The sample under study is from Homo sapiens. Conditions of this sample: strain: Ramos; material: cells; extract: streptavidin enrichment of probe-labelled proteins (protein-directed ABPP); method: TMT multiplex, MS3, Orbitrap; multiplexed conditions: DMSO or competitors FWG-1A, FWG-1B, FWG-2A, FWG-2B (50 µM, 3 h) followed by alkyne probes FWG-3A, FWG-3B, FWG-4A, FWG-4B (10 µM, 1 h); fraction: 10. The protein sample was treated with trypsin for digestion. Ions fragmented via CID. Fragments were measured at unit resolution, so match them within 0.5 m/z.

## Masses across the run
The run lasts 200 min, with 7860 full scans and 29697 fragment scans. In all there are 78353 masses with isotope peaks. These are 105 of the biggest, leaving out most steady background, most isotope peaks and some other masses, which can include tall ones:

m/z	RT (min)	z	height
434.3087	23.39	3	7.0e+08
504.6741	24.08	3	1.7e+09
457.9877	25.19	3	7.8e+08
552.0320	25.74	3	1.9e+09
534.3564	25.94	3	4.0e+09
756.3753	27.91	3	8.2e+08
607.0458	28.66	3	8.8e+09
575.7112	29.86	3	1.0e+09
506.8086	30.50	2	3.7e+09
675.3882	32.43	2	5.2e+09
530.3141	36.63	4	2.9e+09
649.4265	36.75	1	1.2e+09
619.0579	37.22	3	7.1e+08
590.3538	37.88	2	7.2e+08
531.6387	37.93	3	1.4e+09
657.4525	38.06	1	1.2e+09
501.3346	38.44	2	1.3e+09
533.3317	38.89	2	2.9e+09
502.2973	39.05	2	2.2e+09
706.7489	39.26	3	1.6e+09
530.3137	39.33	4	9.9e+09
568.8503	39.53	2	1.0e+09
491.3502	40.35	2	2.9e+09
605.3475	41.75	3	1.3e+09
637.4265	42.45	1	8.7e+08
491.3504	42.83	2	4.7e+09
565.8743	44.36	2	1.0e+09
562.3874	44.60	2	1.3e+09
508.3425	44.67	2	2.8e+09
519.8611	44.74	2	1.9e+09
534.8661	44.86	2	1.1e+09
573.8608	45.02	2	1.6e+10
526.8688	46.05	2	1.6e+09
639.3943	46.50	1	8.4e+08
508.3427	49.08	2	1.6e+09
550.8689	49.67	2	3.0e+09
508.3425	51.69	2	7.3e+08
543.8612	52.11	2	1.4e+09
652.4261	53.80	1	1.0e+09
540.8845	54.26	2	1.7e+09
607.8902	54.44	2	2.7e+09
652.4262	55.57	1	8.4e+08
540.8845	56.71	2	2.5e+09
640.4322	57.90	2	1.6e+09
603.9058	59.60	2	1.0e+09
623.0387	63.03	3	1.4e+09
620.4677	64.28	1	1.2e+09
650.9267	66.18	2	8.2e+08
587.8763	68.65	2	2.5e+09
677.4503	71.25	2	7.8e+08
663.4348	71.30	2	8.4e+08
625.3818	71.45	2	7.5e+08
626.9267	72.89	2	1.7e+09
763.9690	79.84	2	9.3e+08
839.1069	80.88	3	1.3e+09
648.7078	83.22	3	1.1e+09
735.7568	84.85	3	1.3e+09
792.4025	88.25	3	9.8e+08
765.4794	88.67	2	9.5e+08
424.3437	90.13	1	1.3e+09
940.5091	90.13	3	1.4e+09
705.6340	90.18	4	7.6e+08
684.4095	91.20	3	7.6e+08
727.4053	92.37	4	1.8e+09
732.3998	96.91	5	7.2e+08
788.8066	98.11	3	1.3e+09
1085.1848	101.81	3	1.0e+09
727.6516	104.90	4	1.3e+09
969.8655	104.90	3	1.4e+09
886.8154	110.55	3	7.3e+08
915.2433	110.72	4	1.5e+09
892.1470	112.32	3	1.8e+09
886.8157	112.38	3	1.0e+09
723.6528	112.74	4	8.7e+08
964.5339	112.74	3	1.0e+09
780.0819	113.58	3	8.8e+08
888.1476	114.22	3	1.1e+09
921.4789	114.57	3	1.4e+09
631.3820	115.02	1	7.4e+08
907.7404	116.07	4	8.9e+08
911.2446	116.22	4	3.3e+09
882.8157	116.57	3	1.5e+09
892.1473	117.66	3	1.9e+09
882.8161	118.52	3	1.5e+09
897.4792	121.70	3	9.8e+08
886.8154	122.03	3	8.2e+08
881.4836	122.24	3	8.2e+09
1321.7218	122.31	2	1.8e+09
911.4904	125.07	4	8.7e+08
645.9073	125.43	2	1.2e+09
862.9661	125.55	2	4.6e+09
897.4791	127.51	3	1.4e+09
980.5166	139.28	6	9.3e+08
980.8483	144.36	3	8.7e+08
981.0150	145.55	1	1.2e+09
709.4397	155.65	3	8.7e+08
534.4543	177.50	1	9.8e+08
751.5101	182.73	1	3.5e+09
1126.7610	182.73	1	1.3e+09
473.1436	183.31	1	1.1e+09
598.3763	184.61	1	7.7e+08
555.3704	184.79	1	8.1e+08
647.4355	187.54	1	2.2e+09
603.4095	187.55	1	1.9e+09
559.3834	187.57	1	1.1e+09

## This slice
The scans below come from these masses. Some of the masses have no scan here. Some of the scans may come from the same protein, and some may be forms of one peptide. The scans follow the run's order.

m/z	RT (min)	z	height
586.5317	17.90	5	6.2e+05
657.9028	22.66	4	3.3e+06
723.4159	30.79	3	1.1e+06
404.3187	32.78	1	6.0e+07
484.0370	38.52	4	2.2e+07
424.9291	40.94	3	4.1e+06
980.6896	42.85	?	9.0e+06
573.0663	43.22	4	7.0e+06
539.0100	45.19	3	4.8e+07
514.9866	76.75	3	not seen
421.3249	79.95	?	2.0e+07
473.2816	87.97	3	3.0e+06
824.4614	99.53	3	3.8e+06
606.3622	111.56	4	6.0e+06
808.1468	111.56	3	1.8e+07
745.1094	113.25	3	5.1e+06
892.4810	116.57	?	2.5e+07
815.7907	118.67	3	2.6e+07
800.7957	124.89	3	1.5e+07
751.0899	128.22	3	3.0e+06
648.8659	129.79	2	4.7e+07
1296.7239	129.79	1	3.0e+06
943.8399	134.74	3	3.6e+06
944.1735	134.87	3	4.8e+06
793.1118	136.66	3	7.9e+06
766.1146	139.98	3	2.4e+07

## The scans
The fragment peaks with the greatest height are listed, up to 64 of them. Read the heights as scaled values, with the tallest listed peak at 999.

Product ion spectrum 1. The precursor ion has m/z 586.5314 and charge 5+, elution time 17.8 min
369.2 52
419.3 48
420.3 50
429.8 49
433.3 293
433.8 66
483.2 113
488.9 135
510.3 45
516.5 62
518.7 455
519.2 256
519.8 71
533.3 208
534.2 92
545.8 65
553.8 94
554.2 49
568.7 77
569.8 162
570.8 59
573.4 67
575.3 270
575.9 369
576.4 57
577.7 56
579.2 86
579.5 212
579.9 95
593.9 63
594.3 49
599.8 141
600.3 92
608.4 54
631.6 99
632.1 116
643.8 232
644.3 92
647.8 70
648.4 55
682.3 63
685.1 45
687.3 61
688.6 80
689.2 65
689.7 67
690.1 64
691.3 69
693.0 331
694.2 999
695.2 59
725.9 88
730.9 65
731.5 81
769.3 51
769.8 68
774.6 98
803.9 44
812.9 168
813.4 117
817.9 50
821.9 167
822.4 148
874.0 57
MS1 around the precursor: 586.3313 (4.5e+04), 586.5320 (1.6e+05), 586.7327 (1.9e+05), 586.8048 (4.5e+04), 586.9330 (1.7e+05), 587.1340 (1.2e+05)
Peptide call: [TMTpro]-K[TMTpro]QPGSSTSSSSHLAK[TMTpro]PSSSR, 0.99
Protein: ORC ubiquitin ligase 1 (OBI1, Q5W0B1)
Assigned peaks: [(533.3, "y5"), (518.7, "y7^2+"), (575.3, "y8^2+"), (774.6, "y12^2+"), (579.5, "y14^3+"), (433.3, "b2^2+"), (553.8, "b5^2+"), (821.9, "b11^2+"), (534.2, "y5 iso1")]

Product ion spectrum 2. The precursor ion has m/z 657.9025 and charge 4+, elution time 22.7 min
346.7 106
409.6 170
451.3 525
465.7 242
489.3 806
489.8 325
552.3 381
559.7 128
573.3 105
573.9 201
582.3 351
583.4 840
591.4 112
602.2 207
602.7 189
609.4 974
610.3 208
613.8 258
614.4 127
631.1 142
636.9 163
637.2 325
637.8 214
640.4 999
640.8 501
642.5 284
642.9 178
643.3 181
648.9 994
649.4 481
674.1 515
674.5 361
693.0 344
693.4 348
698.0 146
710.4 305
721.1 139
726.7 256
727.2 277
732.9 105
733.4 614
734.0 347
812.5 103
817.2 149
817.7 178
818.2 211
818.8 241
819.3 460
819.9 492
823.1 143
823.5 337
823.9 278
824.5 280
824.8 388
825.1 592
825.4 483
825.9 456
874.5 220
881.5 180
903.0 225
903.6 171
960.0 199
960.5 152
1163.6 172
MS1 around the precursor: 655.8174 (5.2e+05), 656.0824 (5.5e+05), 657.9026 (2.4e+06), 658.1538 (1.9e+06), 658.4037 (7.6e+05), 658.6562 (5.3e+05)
Peptide call: [TMTpro]-K[TMTpro]GK[TMTpro]PAAPGGAGNTGTK[TMTpro], 0.99
Protein: Cytoskeleton-associated protein 5 (CKAP5, Q14008)
Assigned peaks: [(451.3, "y1"), (552.3, "y2"), (609.4, "y3"), (710.4, "y4"), (881.5, "y6"), (1163.6, "y10"), (582.3, "y10^2+"), (613.8, "b3^2+"), (698.0, "b5^2+"), (733.4, "b6^2+"), (874.5, "b10^2+"), (903.0, "b11^2+"), (602.7, "b11^3+"), (960.0, "b12^2+"), (591.4, "y3-18"), (610.3, "y3 iso1")]

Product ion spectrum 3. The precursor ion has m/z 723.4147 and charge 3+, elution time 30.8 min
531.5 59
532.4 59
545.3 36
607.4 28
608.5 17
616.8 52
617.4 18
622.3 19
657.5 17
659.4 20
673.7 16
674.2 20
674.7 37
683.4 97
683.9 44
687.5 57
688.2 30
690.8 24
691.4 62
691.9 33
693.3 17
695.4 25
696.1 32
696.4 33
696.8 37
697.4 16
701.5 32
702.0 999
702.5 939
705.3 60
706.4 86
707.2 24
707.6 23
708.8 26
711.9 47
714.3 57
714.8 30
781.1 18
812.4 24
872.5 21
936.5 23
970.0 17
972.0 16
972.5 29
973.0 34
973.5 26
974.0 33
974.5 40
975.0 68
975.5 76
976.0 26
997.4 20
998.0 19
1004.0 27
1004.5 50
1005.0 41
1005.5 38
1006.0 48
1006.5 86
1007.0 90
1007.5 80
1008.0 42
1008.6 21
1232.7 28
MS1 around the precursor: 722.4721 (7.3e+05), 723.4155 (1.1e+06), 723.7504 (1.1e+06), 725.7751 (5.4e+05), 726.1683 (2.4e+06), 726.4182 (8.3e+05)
Peptide call: [TMTpro]-GM[Oxidation]IVTNPGTK[TMTpro]PSSVR, 0.90
Protein: Ribonuclease 3 (DROSHA, Q9NRR4)
Assigned peaks: [(545.3, "y5"), (1232.7, "y9"), (616.8, "y9^2+"), (936.5, "b6")]

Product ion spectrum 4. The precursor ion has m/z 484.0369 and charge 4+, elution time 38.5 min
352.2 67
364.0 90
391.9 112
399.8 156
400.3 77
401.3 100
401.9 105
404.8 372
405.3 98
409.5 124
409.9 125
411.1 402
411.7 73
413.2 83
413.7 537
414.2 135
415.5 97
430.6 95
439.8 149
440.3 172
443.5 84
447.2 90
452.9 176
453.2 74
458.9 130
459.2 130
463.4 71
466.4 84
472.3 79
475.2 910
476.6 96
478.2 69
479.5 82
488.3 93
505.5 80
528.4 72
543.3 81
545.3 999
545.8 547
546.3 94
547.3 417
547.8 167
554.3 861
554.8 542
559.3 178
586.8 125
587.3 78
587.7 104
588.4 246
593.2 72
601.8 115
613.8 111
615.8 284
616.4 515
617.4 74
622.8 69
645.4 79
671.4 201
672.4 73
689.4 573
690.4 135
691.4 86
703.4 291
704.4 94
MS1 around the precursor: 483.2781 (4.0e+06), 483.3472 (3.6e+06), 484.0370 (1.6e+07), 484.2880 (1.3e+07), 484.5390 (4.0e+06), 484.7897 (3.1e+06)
Peptide call: [TMTpro]-GLLTHPVAHSGASILR, 0.99
Protein: Folylpolyglutamate synthase, mitochondrial (FPGS, Q05932)
Assigned peaks: [(401.3, "y3"), (488.3, "y4"), (559.3, "y5"), (616.4, "y6"), (703.4, "y7"), (352.2, "y7^2+"), (554.3, "y11^2+"), (622.8, "y12^2+"), (475.2, "b2"), (588.4, "b3"), (689.4, "b4"), (413.7, "b5^2+"), (547.3, "b8^2+"), (411.1, "b9^3+"), (671.4, "b4-18"), (617.4, "y6 iso1"), (672.4, "b4-18 iso1"), (690.4, "b4 iso1"), (704.4, "y7 iso1")]

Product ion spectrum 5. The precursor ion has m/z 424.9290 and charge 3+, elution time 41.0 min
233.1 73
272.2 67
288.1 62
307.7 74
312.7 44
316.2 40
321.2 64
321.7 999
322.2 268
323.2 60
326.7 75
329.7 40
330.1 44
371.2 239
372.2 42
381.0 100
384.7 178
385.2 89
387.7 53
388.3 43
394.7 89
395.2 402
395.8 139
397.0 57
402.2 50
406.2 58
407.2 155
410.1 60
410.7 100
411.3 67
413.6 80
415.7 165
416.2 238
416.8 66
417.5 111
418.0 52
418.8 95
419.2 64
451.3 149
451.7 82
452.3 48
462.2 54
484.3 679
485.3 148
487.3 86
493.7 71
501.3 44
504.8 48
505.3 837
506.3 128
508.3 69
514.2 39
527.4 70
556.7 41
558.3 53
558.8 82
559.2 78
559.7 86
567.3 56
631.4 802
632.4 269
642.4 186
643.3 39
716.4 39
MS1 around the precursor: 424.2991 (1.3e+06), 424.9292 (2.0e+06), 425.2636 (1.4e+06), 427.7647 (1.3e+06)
Peptide call: [TMTpro]-TVHFIVPR, 0.99
Protein: Phosphatidylinositol-3,5-bisphosphate 3-phosphatase MTMR6 (MTMR6, Q9Y217)
Assigned peaks: [(272.2, "y2"), (371.2, "y3"), (484.3, "y4"), (631.4, "y5"), (316.2, "y5^2+"), (384.7, "y6^2+"), (406.2, "b1"), (505.3, "b2"), (642.4, "b3"), (321.7, "b3^2+"), (395.2, "b4^2+"), (451.7, "b5^2+"), (501.3, "b6^2+"), (487.3, "b2-18"), (418.8, "prec-18^3+"), (372.2, "y3 iso1"), (485.3, "y4 iso1"), (506.3, "b2 iso1"), (632.4, "y5 iso1"), (643.3, "b3 iso1")]

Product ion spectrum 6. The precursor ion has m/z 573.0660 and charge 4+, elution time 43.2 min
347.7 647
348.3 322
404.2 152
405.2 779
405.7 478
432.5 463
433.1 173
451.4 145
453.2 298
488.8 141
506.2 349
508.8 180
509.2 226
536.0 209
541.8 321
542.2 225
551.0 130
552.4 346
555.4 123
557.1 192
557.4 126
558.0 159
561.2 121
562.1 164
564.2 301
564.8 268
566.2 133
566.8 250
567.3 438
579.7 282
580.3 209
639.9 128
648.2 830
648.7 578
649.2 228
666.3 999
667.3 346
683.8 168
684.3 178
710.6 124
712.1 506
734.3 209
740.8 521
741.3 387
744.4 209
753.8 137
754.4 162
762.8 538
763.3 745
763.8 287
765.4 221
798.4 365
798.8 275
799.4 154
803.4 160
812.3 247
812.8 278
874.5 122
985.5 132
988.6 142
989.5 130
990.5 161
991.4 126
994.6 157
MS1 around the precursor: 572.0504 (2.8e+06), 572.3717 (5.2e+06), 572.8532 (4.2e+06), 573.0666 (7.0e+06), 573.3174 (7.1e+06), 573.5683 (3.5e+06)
Peptide call: [TMTpro]-VYVVGTAHFSDDSK[TMTpro]R, 0.99
Protein: TraB domain-containing protein (TRABD, Q9H4I3)
Assigned peaks: [(648.2, "y8^2+"), (684.3, "y9^2+"), (734.3, "y10^2+"), (763.3, "y11^2+"), (812.8, "y12^2+"), (404.2, "b1"), (567.3, "b2"), (666.3, "b3"), (765.4, "b4"), (994.6, "b7"), (740.8, "b11^2+"), (798.4, "b12^2+"), (667.3, "b3 iso1")]

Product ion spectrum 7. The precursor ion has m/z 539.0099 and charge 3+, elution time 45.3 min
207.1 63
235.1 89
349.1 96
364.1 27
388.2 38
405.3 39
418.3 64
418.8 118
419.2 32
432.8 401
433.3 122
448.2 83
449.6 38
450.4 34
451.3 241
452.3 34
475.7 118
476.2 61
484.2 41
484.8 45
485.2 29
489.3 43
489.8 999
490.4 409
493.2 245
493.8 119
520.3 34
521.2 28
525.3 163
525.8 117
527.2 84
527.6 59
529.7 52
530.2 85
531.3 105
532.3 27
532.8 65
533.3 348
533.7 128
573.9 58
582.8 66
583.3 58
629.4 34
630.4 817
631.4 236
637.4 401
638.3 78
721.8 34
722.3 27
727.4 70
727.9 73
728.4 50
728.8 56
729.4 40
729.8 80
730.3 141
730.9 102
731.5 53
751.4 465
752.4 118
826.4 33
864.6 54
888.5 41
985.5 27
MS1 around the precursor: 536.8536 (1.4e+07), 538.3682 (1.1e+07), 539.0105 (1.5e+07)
Peptide call: [TMTpro]-IIVPHNVSK[TMTpro], 0.99
Protein: Enhancer of mRNA-decapping protein 3 (EDC3, Q96F86)
Assigned peaks: [(451.3, "y1"), (637.4, "y3"), (751.4, "y4"), (888.5, "y5"), (985.5, "y6"), (493.2, "y6^2+"), (418.3, "b1"), (531.3, "b2"), (630.4, "b3"), (727.4, "b4"), (864.6, "b5"), (432.8, "b5^2+"), (489.8, "b6^2+"), (520.3, "y2-18"), (530.2, "b7-18^2+"), (533.3, "prec-18^3+"), (452.3, "y1 iso1"), (532.3, "b2 iso1"), (631.4, "b3 iso1"), (638.3, "y3 iso1"), (752.4, "y4 iso1")]

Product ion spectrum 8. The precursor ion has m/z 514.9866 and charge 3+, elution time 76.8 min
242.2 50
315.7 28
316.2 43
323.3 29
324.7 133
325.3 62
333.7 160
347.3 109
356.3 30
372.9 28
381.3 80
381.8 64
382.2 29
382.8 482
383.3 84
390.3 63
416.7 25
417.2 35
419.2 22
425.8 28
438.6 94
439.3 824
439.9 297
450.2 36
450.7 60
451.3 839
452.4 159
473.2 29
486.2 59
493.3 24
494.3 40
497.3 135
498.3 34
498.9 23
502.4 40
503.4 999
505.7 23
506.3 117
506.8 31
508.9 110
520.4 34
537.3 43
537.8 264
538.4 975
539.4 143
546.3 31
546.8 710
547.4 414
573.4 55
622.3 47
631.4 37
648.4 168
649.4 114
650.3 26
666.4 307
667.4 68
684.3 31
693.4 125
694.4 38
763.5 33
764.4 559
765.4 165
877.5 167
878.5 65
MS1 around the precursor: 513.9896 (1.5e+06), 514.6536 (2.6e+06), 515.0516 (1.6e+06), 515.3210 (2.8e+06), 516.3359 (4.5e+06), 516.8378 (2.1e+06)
Peptide call: [TMTpro]-FAVAALQSK[TMTpro], 0.99
Protein: ORC ubiquitin ligase 1 (OBI1, Q5W0B1)
Assigned peaks: [(451.3, "y1"), (538.4, "y2"), (666.4, "y3"), (333.7, "y3^2+"), (390.3, "y4^2+"), (425.8, "y5^2+"), (546.3, "y8^2+"), (622.3, "b3"), (693.4, "b4"), (347.3, "b4^2+"), (764.4, "b5"), (382.8, "b5^2+"), (877.5, "b6"), (439.3, "b6^2+"), (503.4, "b7^2+"), (520.4, "y2-18"), (648.4, "y3-18"), (381.3, "y4-18^2+"), (539.4, "y2 iso1"), (667.4, "y3 iso1"), (694.4, "b4 iso1"), (765.4, "b5 iso1"), (878.5, "b6 iso1")]

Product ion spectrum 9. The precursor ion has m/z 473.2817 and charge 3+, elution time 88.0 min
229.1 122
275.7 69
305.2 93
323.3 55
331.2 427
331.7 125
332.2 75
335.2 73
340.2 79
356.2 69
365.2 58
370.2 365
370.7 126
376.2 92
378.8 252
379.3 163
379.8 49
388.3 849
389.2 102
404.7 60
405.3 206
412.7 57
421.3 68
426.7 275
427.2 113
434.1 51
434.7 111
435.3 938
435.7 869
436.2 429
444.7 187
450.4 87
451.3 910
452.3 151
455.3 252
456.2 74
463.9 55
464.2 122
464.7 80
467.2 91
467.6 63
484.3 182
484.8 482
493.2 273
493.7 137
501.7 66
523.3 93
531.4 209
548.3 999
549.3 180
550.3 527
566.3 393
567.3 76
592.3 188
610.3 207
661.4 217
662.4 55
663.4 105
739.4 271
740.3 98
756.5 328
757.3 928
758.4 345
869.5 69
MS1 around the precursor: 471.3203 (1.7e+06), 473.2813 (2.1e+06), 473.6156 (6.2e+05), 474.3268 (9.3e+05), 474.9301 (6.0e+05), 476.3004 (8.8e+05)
Peptide call: [TMTpro]-FVGFPDK[TMTpro], 0.95
Protein: Hyaluronan and proteoglycan link protein 1 (HAPLN1, P10915)
Assigned peaks: [(451.3, "y1"), (566.3, "y2"), (663.4, "y3"), (434.7, "y5^2+"), (426.7, "b5^2+"), (523.3, "a2"), (484.3, "b6^2+ or y6^2+"), (567.3, "y2 iso1")]

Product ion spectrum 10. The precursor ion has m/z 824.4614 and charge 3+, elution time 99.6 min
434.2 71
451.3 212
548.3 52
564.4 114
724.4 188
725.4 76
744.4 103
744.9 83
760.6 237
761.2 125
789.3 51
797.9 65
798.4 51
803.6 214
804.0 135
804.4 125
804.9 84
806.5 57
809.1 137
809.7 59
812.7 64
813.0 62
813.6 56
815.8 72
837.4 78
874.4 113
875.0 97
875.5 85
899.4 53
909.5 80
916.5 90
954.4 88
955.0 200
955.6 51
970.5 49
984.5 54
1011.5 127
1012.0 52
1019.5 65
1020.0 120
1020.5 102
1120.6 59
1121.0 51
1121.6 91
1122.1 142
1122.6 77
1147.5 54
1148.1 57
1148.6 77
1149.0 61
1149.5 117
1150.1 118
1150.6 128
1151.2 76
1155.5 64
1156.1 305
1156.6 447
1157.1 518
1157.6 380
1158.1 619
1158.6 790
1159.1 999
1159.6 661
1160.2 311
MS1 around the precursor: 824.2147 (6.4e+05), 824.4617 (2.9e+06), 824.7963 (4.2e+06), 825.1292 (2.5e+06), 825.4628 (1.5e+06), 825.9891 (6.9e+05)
Peptide call: [TMTpro]-EVNLRPQMSQFLC[Carbamidomethyl]LK[TMTpro], 0.90
Protein: Proto-oncogene vav (VAV1, P15498)
Assigned peaks: [(451.3, "y1"), (564.4, "y2"), (724.4, "y3"), (837.4, "y4"), (984.5, "y5"), (1020.0, "y14^2+"), (434.2, "b1"), (760.6, "b4"), (916.5, "b5"), (744.4, "b10^2+"), (874.4, "b12^2+"), (954.4, "b13^2+"), (899.4, "b5-17"), (809.1, "b11-18^2+"), (725.4, "y3 iso1")]

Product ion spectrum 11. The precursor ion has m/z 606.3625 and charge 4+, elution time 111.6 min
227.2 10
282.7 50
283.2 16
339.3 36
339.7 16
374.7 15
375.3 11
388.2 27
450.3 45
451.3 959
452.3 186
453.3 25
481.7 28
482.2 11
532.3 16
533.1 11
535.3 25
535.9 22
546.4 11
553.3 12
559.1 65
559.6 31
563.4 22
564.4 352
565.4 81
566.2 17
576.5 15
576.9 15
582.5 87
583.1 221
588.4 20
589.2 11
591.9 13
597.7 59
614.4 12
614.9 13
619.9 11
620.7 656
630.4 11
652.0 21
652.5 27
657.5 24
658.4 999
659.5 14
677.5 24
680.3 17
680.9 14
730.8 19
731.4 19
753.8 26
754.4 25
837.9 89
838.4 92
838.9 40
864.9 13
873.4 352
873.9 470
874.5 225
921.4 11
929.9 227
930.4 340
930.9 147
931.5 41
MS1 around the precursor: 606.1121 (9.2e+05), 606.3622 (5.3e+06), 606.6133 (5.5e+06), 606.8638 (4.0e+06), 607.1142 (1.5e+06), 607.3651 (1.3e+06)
Peptide call: [TMTpro]-VLLFNATGDRDPAALLK[TMTpro], 0.99
Protein: Folylpolyglutamate synthase, mitochondrial (FPGS, Q05932)
Assigned peaks: [(451.3, "y1"), (564.4, "y2"), (282.7, "y2^2+"), (677.5, "y3"), (339.3, "y3^2+"), (652.0, "y9^2+"), (753.8, "b11^2+"), (838.4, "b13^2+"), (873.9, "b14^2+"), (930.4, "b15^2+"), (452.3, "y1 iso1"), (565.4, "y2 iso1")]

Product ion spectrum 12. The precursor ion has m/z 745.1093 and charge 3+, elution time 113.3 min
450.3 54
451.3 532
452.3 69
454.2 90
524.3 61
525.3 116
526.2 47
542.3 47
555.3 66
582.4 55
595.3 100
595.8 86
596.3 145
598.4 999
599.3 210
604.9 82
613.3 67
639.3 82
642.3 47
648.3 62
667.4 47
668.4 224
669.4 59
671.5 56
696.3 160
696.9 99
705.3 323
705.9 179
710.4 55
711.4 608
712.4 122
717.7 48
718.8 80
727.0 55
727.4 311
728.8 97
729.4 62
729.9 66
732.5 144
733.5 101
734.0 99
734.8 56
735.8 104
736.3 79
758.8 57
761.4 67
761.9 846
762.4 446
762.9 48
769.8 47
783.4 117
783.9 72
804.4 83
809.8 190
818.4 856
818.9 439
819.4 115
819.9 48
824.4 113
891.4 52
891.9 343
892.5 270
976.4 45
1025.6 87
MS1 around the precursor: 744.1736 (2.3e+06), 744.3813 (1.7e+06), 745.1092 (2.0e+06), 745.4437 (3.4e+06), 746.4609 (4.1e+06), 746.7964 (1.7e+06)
Peptide call: [TMTpro]-LHLPIGDSASNLLFK[TMTpro], 0.99
Protein: CTP synthase 2 (CTPS2, Q9NRF8)
Assigned peaks: [(451.3, "y1"), (598.4, "y2"), (711.4, "y3"), (824.4, "y4"), (1025.6, "y6"), (783.4, "y12^2+"), (555.3, "b2"), (668.4, "b3"), (604.9, "b9^2+"), (648.3, "b10^2+"), (705.3, "b11^2+"), (761.9, "b12^2+"), (818.4, "b13^2+"), (891.9, "b14^2+"), (595.8, "b9-18^2+"), (696.3, "b11-18^2+"), (452.3, "y1 iso1"), (599.3, "y2 iso1"), (669.4, "b3 iso1"), (712.4, "y3 iso1")]

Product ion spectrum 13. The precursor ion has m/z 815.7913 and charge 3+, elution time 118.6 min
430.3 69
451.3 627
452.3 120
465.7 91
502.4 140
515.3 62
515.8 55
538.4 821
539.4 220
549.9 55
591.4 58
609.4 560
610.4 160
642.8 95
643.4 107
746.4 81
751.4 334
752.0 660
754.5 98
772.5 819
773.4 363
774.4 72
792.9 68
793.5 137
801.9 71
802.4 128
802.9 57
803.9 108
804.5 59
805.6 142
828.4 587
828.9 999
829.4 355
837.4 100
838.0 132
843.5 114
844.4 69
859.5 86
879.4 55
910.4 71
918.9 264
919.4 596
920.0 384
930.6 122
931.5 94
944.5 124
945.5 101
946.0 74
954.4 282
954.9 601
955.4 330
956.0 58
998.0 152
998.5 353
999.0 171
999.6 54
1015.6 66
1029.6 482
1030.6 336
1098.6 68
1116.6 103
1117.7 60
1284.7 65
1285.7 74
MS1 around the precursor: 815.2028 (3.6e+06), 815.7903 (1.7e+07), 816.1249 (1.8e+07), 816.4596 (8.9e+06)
Peptide call: [TMTpro]-EIAQLAVSWQATAYASK[TMTpro], 0.99
Protein: ATPase family AAA domain-containing protein 3B (ATAD3B, Q5T9A4)
Assigned peaks: [(451.3, "y1"), (538.4, "y2"), (609.4, "y3"), (772.5, "y4"), (843.5, "y5"), (944.5, "y6"), (1015.6, "y7"), (746.4, "b4"), (859.5, "b5"), (930.6, "b6"), (1029.6, "b7"), (515.3, "b7^2+"), (1116.6, "b8"), (751.4, "b11^2+"), (802.4, "b12^2+"), (838.0, "b13^2+"), (919.4, "b14^2+"), (954.9, "b15^2+"), (998.5, "b16^2+"), (591.4, "y3-18"), (754.5, "y4-18"), (1098.6, "b8-18"), (549.9, "b8-18^2+"), (1284.7, "b9-18"), (642.8, "b9-18^2+"), (792.9, "b12-18^2+"), (828.4, "b13-18^2+"), (452.3, "y1 iso1"), (539.4, "y2 iso1"), (610.4, "y3 iso1"), (773.4, "y4 iso1"), (844.4, "y5 iso1"), (1030.6, "b7 iso1"), (1117.7, "b8 iso1")]

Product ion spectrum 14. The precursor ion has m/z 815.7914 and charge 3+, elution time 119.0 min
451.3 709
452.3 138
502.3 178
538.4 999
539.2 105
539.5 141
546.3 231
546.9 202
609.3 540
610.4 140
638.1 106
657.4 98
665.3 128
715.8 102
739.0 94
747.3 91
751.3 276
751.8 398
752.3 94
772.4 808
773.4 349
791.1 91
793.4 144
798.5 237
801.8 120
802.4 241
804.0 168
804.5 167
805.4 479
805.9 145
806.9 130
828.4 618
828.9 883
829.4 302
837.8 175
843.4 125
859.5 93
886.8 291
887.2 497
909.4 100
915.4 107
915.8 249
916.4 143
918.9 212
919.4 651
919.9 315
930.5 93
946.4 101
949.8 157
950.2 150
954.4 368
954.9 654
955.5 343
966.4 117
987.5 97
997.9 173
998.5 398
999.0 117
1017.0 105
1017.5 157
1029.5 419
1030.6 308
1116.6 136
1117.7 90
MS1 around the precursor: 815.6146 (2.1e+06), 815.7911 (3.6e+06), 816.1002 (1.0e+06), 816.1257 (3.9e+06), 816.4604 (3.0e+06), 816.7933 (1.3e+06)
Same precursor as scan 13 and at about the same time. Recurring here: scan 13's b12^2+, b14^2+, b15^2+, y1, y2, y3, y4 and y5.
Peptide call: [TMTpro]-EIAQLAVSWQATAYASK[TMTpro], 0.99
Protein: ATPase family AAA domain-containing protein 3B (ATAD3B, Q5T9A4)
Assigned peaks: [(451.3, "y1"), (538.4, "y2"), (609.3, "y3"), (772.4, "y4"), (843.4, "y5"), (665.3, "y9^2+"), (950.2, "y15^2+"), (859.5, "b5"), (930.5, "b6"), (1029.5, "b7"), (1116.6, "b8"), (715.8, "b10^2+"), (751.8, "b11^2+"), (802.4, "b12^2+"), (919.4, "b14^2+"), (954.9, "b15^2+"), (828.4, "b13-18^2+"), (998.5, "b16^2+ or y7-17"), (452.3, "y1 iso1"), (539.2, "y2 iso1"), (610.4, "y3 iso1"), (773.4, "y4 iso1"), (1030.6, "b7 iso1"), (1117.7, "b8 iso1")]

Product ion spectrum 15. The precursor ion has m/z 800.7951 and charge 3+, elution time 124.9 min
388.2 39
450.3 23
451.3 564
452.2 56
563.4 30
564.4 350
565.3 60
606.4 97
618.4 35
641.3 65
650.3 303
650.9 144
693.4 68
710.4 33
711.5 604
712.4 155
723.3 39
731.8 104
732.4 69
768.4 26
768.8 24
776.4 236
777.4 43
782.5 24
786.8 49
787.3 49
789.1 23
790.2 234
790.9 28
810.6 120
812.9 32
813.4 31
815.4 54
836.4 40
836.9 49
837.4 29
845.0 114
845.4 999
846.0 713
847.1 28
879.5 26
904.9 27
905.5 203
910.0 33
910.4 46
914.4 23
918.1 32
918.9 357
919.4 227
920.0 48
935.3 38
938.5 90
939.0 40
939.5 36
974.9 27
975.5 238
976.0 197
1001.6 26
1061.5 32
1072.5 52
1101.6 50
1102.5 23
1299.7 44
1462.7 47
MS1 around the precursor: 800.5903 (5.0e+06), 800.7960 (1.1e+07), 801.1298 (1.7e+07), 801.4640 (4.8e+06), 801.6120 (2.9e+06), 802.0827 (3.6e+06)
Peptide call: [TMTpro]-EALGTPGAANLYQVFIK[TMTpro], 0.99
Protein: Proto-oncogene vav (VAV1, P15498)
Assigned peaks: [(451.3, "y1"), (564.4, "y2"), (711.5, "y3"), (810.6, "y4"), (938.5, "y5"), (1101.6, "y6"), (812.9, "y12^2+"), (618.4, "b3"), (776.4, "b5"), (1001.6, "b8"), (1072.5, "b9"), (1299.7, "b11"), (650.3, "b11^2+"), (1462.7, "b12"), (731.8, "b12^2+"), (845.4, "b14^2+"), (918.9, "b15^2+"), (976.0, "b16^2+"), (693.4, "y3-18"), (641.3, "b11-18^2+"), (910.0, "b15-18^2+"), (452.2, "y1 iso1"), (565.3, "y2 iso1"), (712.4, "y3 iso1"), (777.4, "b5 iso1"), (1102.5, "y6 iso1")]

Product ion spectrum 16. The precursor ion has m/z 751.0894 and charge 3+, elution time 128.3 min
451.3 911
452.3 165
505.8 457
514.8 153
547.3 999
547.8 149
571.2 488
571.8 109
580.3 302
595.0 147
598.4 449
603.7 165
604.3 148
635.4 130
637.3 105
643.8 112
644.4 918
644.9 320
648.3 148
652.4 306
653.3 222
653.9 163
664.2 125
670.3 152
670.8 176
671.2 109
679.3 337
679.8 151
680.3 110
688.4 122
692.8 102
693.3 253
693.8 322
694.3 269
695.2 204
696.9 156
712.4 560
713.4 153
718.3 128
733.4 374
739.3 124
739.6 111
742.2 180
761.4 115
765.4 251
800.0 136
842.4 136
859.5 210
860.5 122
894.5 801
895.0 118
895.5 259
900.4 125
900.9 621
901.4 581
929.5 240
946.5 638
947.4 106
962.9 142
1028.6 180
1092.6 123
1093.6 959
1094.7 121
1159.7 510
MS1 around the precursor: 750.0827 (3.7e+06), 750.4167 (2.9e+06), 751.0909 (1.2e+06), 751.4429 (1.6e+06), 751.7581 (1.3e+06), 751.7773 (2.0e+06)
Peptide call: [TMTpro]-FTVLEPNTVSFNFK[TMTpro], 0.99
Protein: Phosphatidylinositol-3,5-bisphosphate 3-phosphatase MTMR6 (MTMR6, Q9Y217)
Assigned peaks: [(451.3, "y1"), (598.4, "y2"), (712.4, "y3"), (859.5, "y4"), (946.5, "y5"), (679.3, "y9^2+"), (652.4, "b3"), (765.4, "b4"), (894.5, "b5"), (603.7, "b8^2+"), (696.9, "b10^2+"), (901.4, "b13^2+"), (580.3, "y2-18"), (842.4, "y4-17"), (929.5, "y5-17"), (1028.6, "y6-17"), (595.0, "b8-18^2+"), (644.4, "b9-18^2+"), (761.4, "b11-18^2+"), (713.4, "y3 iso1"), (860.5, "y4 iso1"), (947.4, "y5 iso1")]

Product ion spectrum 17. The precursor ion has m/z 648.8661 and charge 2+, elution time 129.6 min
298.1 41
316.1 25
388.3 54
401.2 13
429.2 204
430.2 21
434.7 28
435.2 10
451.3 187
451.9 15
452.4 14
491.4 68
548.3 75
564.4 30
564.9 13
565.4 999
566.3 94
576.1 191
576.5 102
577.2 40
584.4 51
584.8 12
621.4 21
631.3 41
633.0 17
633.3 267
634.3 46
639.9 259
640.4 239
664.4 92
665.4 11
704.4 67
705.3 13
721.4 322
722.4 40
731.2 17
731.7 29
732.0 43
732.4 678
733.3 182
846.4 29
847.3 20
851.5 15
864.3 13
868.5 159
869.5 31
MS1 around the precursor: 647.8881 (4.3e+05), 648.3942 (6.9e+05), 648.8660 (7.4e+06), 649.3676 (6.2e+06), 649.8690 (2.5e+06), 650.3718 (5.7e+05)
Peptide call: [Acetyl]-SWLFGVNK[TMTpro], 0.99
Protein: ATPase family AAA domain-containing protein 3B (ATAD3B, Q5T9A4)
Assigned peaks: [(451.3, "y1"), (565.4, "y2"), (664.4, "y3"), (721.4, "y4"), (868.5, "y5"), (434.7, "y5^2+"), (491.4, "y6^2+"), (584.4, "y7^2+"), (316.1, "b2"), (429.2, "b3"), (633.3, "b5"), (732.4, "b6"), (846.4, "b7"), (298.1, "b2-18"), (639.9, "prec-18^2+"), (430.2, "b3 iso1"), (566.3, "y2 iso1"), (634.3, "b5 iso1"), (665.4, "y3 iso1"), (722.4, "y4 iso1"), (733.3, "b6 iso1"), (847.3, "b7 iso1"), (869.5, "y5 iso1")]

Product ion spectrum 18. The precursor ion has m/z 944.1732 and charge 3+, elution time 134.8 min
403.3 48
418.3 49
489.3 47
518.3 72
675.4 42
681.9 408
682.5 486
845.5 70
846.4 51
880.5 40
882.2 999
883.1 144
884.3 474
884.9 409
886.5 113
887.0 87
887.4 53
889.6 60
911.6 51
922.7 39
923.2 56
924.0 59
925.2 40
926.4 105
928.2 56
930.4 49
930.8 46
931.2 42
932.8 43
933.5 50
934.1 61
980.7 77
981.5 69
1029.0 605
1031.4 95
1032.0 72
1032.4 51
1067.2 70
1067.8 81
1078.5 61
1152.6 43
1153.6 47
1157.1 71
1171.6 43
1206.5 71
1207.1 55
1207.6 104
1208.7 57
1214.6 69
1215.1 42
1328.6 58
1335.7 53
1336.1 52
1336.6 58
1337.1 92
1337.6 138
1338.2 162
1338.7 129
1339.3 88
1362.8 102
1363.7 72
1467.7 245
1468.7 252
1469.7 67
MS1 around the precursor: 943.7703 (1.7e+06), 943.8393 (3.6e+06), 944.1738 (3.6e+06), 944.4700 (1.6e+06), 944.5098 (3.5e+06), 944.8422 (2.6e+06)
Peptide call: [TMTpro]-LAWGLC[Carbamidomethyl]FLSDPISK[TMTpro]DDVER isolated at M+1, 0.80
Protein: TraB domain-containing protein (TRABD, Q9H4I3), if the peptide is right
Assigned peaks: [(403.3, "y3"), (518.3, "y4"), (1362.8, "y9"), (681.9, "y9^2+"), (1206.5, "y18^2+"), (418.3, "b1"), (489.3, "b2"), (675.4, "b3"), (845.5, "b5"), (1467.7, "b10"), (1363.7, "y9 iso1"), (1468.7, "b10 iso1")]

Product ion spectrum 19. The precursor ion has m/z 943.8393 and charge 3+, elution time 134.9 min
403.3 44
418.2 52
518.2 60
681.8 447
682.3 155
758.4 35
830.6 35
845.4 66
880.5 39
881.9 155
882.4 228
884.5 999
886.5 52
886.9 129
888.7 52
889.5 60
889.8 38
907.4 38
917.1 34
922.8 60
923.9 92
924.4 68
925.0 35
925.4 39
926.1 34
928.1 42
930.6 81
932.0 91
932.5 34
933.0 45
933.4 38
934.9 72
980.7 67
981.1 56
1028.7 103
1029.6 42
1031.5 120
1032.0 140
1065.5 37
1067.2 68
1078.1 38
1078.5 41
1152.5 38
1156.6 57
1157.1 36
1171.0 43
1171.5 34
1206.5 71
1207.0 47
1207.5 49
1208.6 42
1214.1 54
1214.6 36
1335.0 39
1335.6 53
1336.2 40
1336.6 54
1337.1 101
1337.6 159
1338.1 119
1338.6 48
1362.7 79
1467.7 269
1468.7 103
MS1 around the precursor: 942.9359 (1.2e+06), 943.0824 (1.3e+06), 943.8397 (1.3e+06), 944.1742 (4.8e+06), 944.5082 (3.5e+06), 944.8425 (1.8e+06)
Peptide call: [TMTpro]-LAWGLC[Carbamidomethyl]FLSDPISK[TMTpro]DDVER, 0.99
Protein: TraB domain-containing protein (TRABD, Q9H4I3)
Assigned peaks: [(403.3, "y3"), (518.2, "y4"), (1065.5, "y6"), (1362.7, "y9"), (681.8, "y9^2+"), (1078.1, "y16^2+"), (1171.0, "y17^2+"), (1206.5, "y18^2+"), (418.2, "b1"), (845.4, "b5"), (1467.7, "b10"), (1156.6, "b15^2+"), (1214.1, "b16^2+"), (1468.7, "b10 iso1")]

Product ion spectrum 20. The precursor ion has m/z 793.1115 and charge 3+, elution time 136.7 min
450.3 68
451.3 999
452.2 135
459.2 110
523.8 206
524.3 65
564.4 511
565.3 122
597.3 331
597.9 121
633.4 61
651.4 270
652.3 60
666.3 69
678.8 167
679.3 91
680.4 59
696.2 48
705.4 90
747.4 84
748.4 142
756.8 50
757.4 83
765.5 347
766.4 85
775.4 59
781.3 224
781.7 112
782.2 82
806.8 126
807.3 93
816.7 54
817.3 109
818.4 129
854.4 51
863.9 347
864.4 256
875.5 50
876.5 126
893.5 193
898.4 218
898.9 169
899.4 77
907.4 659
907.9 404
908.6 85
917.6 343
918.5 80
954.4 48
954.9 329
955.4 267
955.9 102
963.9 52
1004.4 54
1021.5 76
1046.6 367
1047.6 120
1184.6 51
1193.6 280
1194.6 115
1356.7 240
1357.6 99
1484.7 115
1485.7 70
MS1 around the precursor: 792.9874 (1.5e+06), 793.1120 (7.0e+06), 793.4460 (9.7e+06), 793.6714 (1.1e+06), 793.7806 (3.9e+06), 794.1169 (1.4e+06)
Peptide call: [TMTpro]-GLTELVEFYQQNSLK[TMTpro], 0.99
Protein: Proto-oncogene vav (VAV1, P15498)
Assigned peaks: [(451.3, "y1"), (564.4, "y2"), (651.4, "y3"), (765.5, "y4"), (893.5, "y5"), (1021.5, "y6"), (1184.6, "y7"), (666.3, "y8^2+"), (705.4, "b4"), (818.4, "b5"), (917.6, "b6"), (459.2, "b6^2+"), (1046.6, "b7"), (523.8, "b7^2+"), (1193.6, "b8"), (597.3, "b8^2+"), (1356.7, "b9"), (678.8, "b9^2+"), (1484.7, "b10"), (806.8, "b11^2+"), (863.9, "b12^2+"), (907.4, "b13^2+"), (963.9, "b14^2+"), (633.4, "y3-18"), (747.4, "y4-18"), (748.4, "y4-17"), (875.5, "y5-18"), (876.5, "y5-17"), (1004.4, "y6-17"), (898.4, "b13-18^2+"), (954.9, "b14-18^2+"), (452.2, "y1 iso1"), (565.3, "y2 iso1"), (652.3, "y3 iso1"), (766.4, "y4 iso1"), (918.5, "b6 iso1"), (1047.6, "b7 iso1"), (1194.6, "b8 iso1"), (1357.6, "b9 iso1"), (1485.7, "b10 iso1")]

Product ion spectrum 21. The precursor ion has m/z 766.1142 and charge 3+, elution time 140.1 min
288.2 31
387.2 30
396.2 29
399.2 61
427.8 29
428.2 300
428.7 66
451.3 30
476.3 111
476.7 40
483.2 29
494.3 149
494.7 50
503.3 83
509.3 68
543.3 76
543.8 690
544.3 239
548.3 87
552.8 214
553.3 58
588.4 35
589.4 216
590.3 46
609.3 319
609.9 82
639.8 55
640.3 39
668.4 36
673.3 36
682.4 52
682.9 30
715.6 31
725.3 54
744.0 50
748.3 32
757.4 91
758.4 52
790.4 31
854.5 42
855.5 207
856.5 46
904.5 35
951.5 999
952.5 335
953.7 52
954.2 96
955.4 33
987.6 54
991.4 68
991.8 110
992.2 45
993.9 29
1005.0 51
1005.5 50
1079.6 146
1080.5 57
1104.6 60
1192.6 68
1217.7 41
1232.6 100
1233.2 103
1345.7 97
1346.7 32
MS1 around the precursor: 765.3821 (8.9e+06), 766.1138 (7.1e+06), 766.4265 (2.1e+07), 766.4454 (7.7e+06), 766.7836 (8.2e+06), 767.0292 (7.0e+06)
Peptide call: [TMTpro]-QGVPAFTVLQPEGPLAVLR, 0.99
Protein: Folylpolyglutamate synthase, mitochondrial (FPGS, Q05932)
Assigned peaks: [(288.2, "y2"), (387.2, "y3"), (668.4, "y6"), (725.3, "y7"), (428.2, "y8^2+"), (951.5, "y9"), (476.3, "y9^2+"), (1079.6, "y10"), (1192.6, "y11"), (589.4, "b3"), (757.4, "b5"), (904.5, "b6"), (1005.5, "b7"), (503.3, "b7^2+"), (1104.6, "b8"), (552.8, "b8^2+"), (1217.7, "b9"), (609.3, "b9^2+"), (1345.7, "b10"), (673.3, "b10^2+"), (987.6, "b7-18"), (590.3, "b3 iso1"), (758.4, "b5 iso1"), (952.5, "y9 iso1"), (1080.5, "y10 iso1"), (1346.7, "b10 iso1")]

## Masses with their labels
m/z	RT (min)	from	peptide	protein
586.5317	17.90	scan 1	[TMTpro]-K[TMTpro]QPGSSTSSSSHLAK[TMTpro]PSSSR	OBI1
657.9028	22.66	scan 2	[TMTpro]-K[TMTpro]GK[TMTpro]PAAPGGAGNTGTK[TMTpro]	CKAP5
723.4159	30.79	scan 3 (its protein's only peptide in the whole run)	[TMTpro]-GM[Oxidation]IVTNPGTK[TMTpro]PSSVR	DROSHA (rests on one peptide)
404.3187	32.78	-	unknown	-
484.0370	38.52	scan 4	[TMTpro]-GLLTHPVAHSGASILR	FPGS
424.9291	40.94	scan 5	[TMTpro]-TVHFIVPR	MTMR6
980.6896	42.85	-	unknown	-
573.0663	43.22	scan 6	[TMTpro]-VYVVGTAHFSDDSK[TMTpro]R	TRABD
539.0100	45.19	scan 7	[TMTpro]-IIVPHNVSK[TMTpro]	EDC3
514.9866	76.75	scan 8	[TMTpro]-FAVAALQSK[TMTpro]	OBI1
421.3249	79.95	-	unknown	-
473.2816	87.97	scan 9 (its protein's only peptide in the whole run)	[TMTpro]-FVGFPDK[TMTpro]	HAPLN1 (rests on one peptide)
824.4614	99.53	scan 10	[TMTpro]-EVNLRPQMSQFLC[Carbamidomethyl]LK[TMTpro]	VAV1
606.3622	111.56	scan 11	[TMTpro]-VLLFNATGDRDPAALLK[TMTpro]	FPGS
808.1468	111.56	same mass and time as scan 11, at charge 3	[TMTpro]-VLLFNATGDRDPAALLK[TMTpro]	FPGS
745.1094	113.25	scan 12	[TMTpro]-LHLPIGDSASNLLFK[TMTpro]	CTPS2
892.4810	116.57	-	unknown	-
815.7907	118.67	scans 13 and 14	[TMTpro]-EIAQLAVSWQATAYASK[TMTpro]	ATAD3B
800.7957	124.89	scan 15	[TMTpro]-EALGTPGAANLYQVFIK[TMTpro]	VAV1
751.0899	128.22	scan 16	[TMTpro]-FTVLEPNTVSFNFK[TMTpro]	MTMR6
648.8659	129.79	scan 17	[Acetyl]-SWLFGVNK[TMTpro]	ATAD3B
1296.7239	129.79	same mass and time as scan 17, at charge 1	[Acetyl]-SWLFGVNK[TMTpro]	ATAD3B
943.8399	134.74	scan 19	[TMTpro]-LAWGLC[Carbamidomethyl]FLSDPISK[TMTpro]DDVER	TRABD
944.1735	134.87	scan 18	[TMTpro]-LAWGLC[Carbamidomethyl]FLSDPISK[TMTpro]DDVER isolated at M+1 (uncertain)	TRABD, if the peptide is right
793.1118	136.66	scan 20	[TMTpro]-GLTELVEFYQQNSLK[TMTpro]	VAV1
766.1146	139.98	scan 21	[TMTpro]-QGVPAFTVLQPEGPLAVLR	FPGS

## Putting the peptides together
- Scans 1 and 8: 2 peptides of ORC ubiquitin ligase 1 (OBI1, Q5W0B1). These scans cover residues 217-225 and 300-319 of its 726 residues.
- Scans 4, 11 and 21: 3 peptides of Folylpolyglutamate synthase, mitochondrial (FPGS, Q05932). These scans cover residues 249-267, 410-426 and 543-558 of its 587 residues.
- Scans 5 and 16: 2 peptides of Phosphatidylinositol-3,5-bisphosphate 3-phosphatase MTMR6 (MTMR6, Q9Y217). These scans cover residues 77-84 and 480-493 of its 621 residues.
- Scans 6 and 19: 2 peptides of TraB domain-containing protein (TRABD, Q9H4I3). These scans cover residues 75-89 and 212-230 of its 376 residues. Scan 18 may belong here too.
- Scans 10, 15 and 20: 3 peptides of Proto-oncogene vav (VAV1, P15498). These scans cover residues 59-73, 256-272 and 737-751 of its 845 residues.
- Scans 13, 14 and 17: 2 peptides of ATPase family AAA domain-containing protein 3B (ATAD3B, Q5T9A4). These scans cover residues 2-9 and 529-545 of its 648 residues.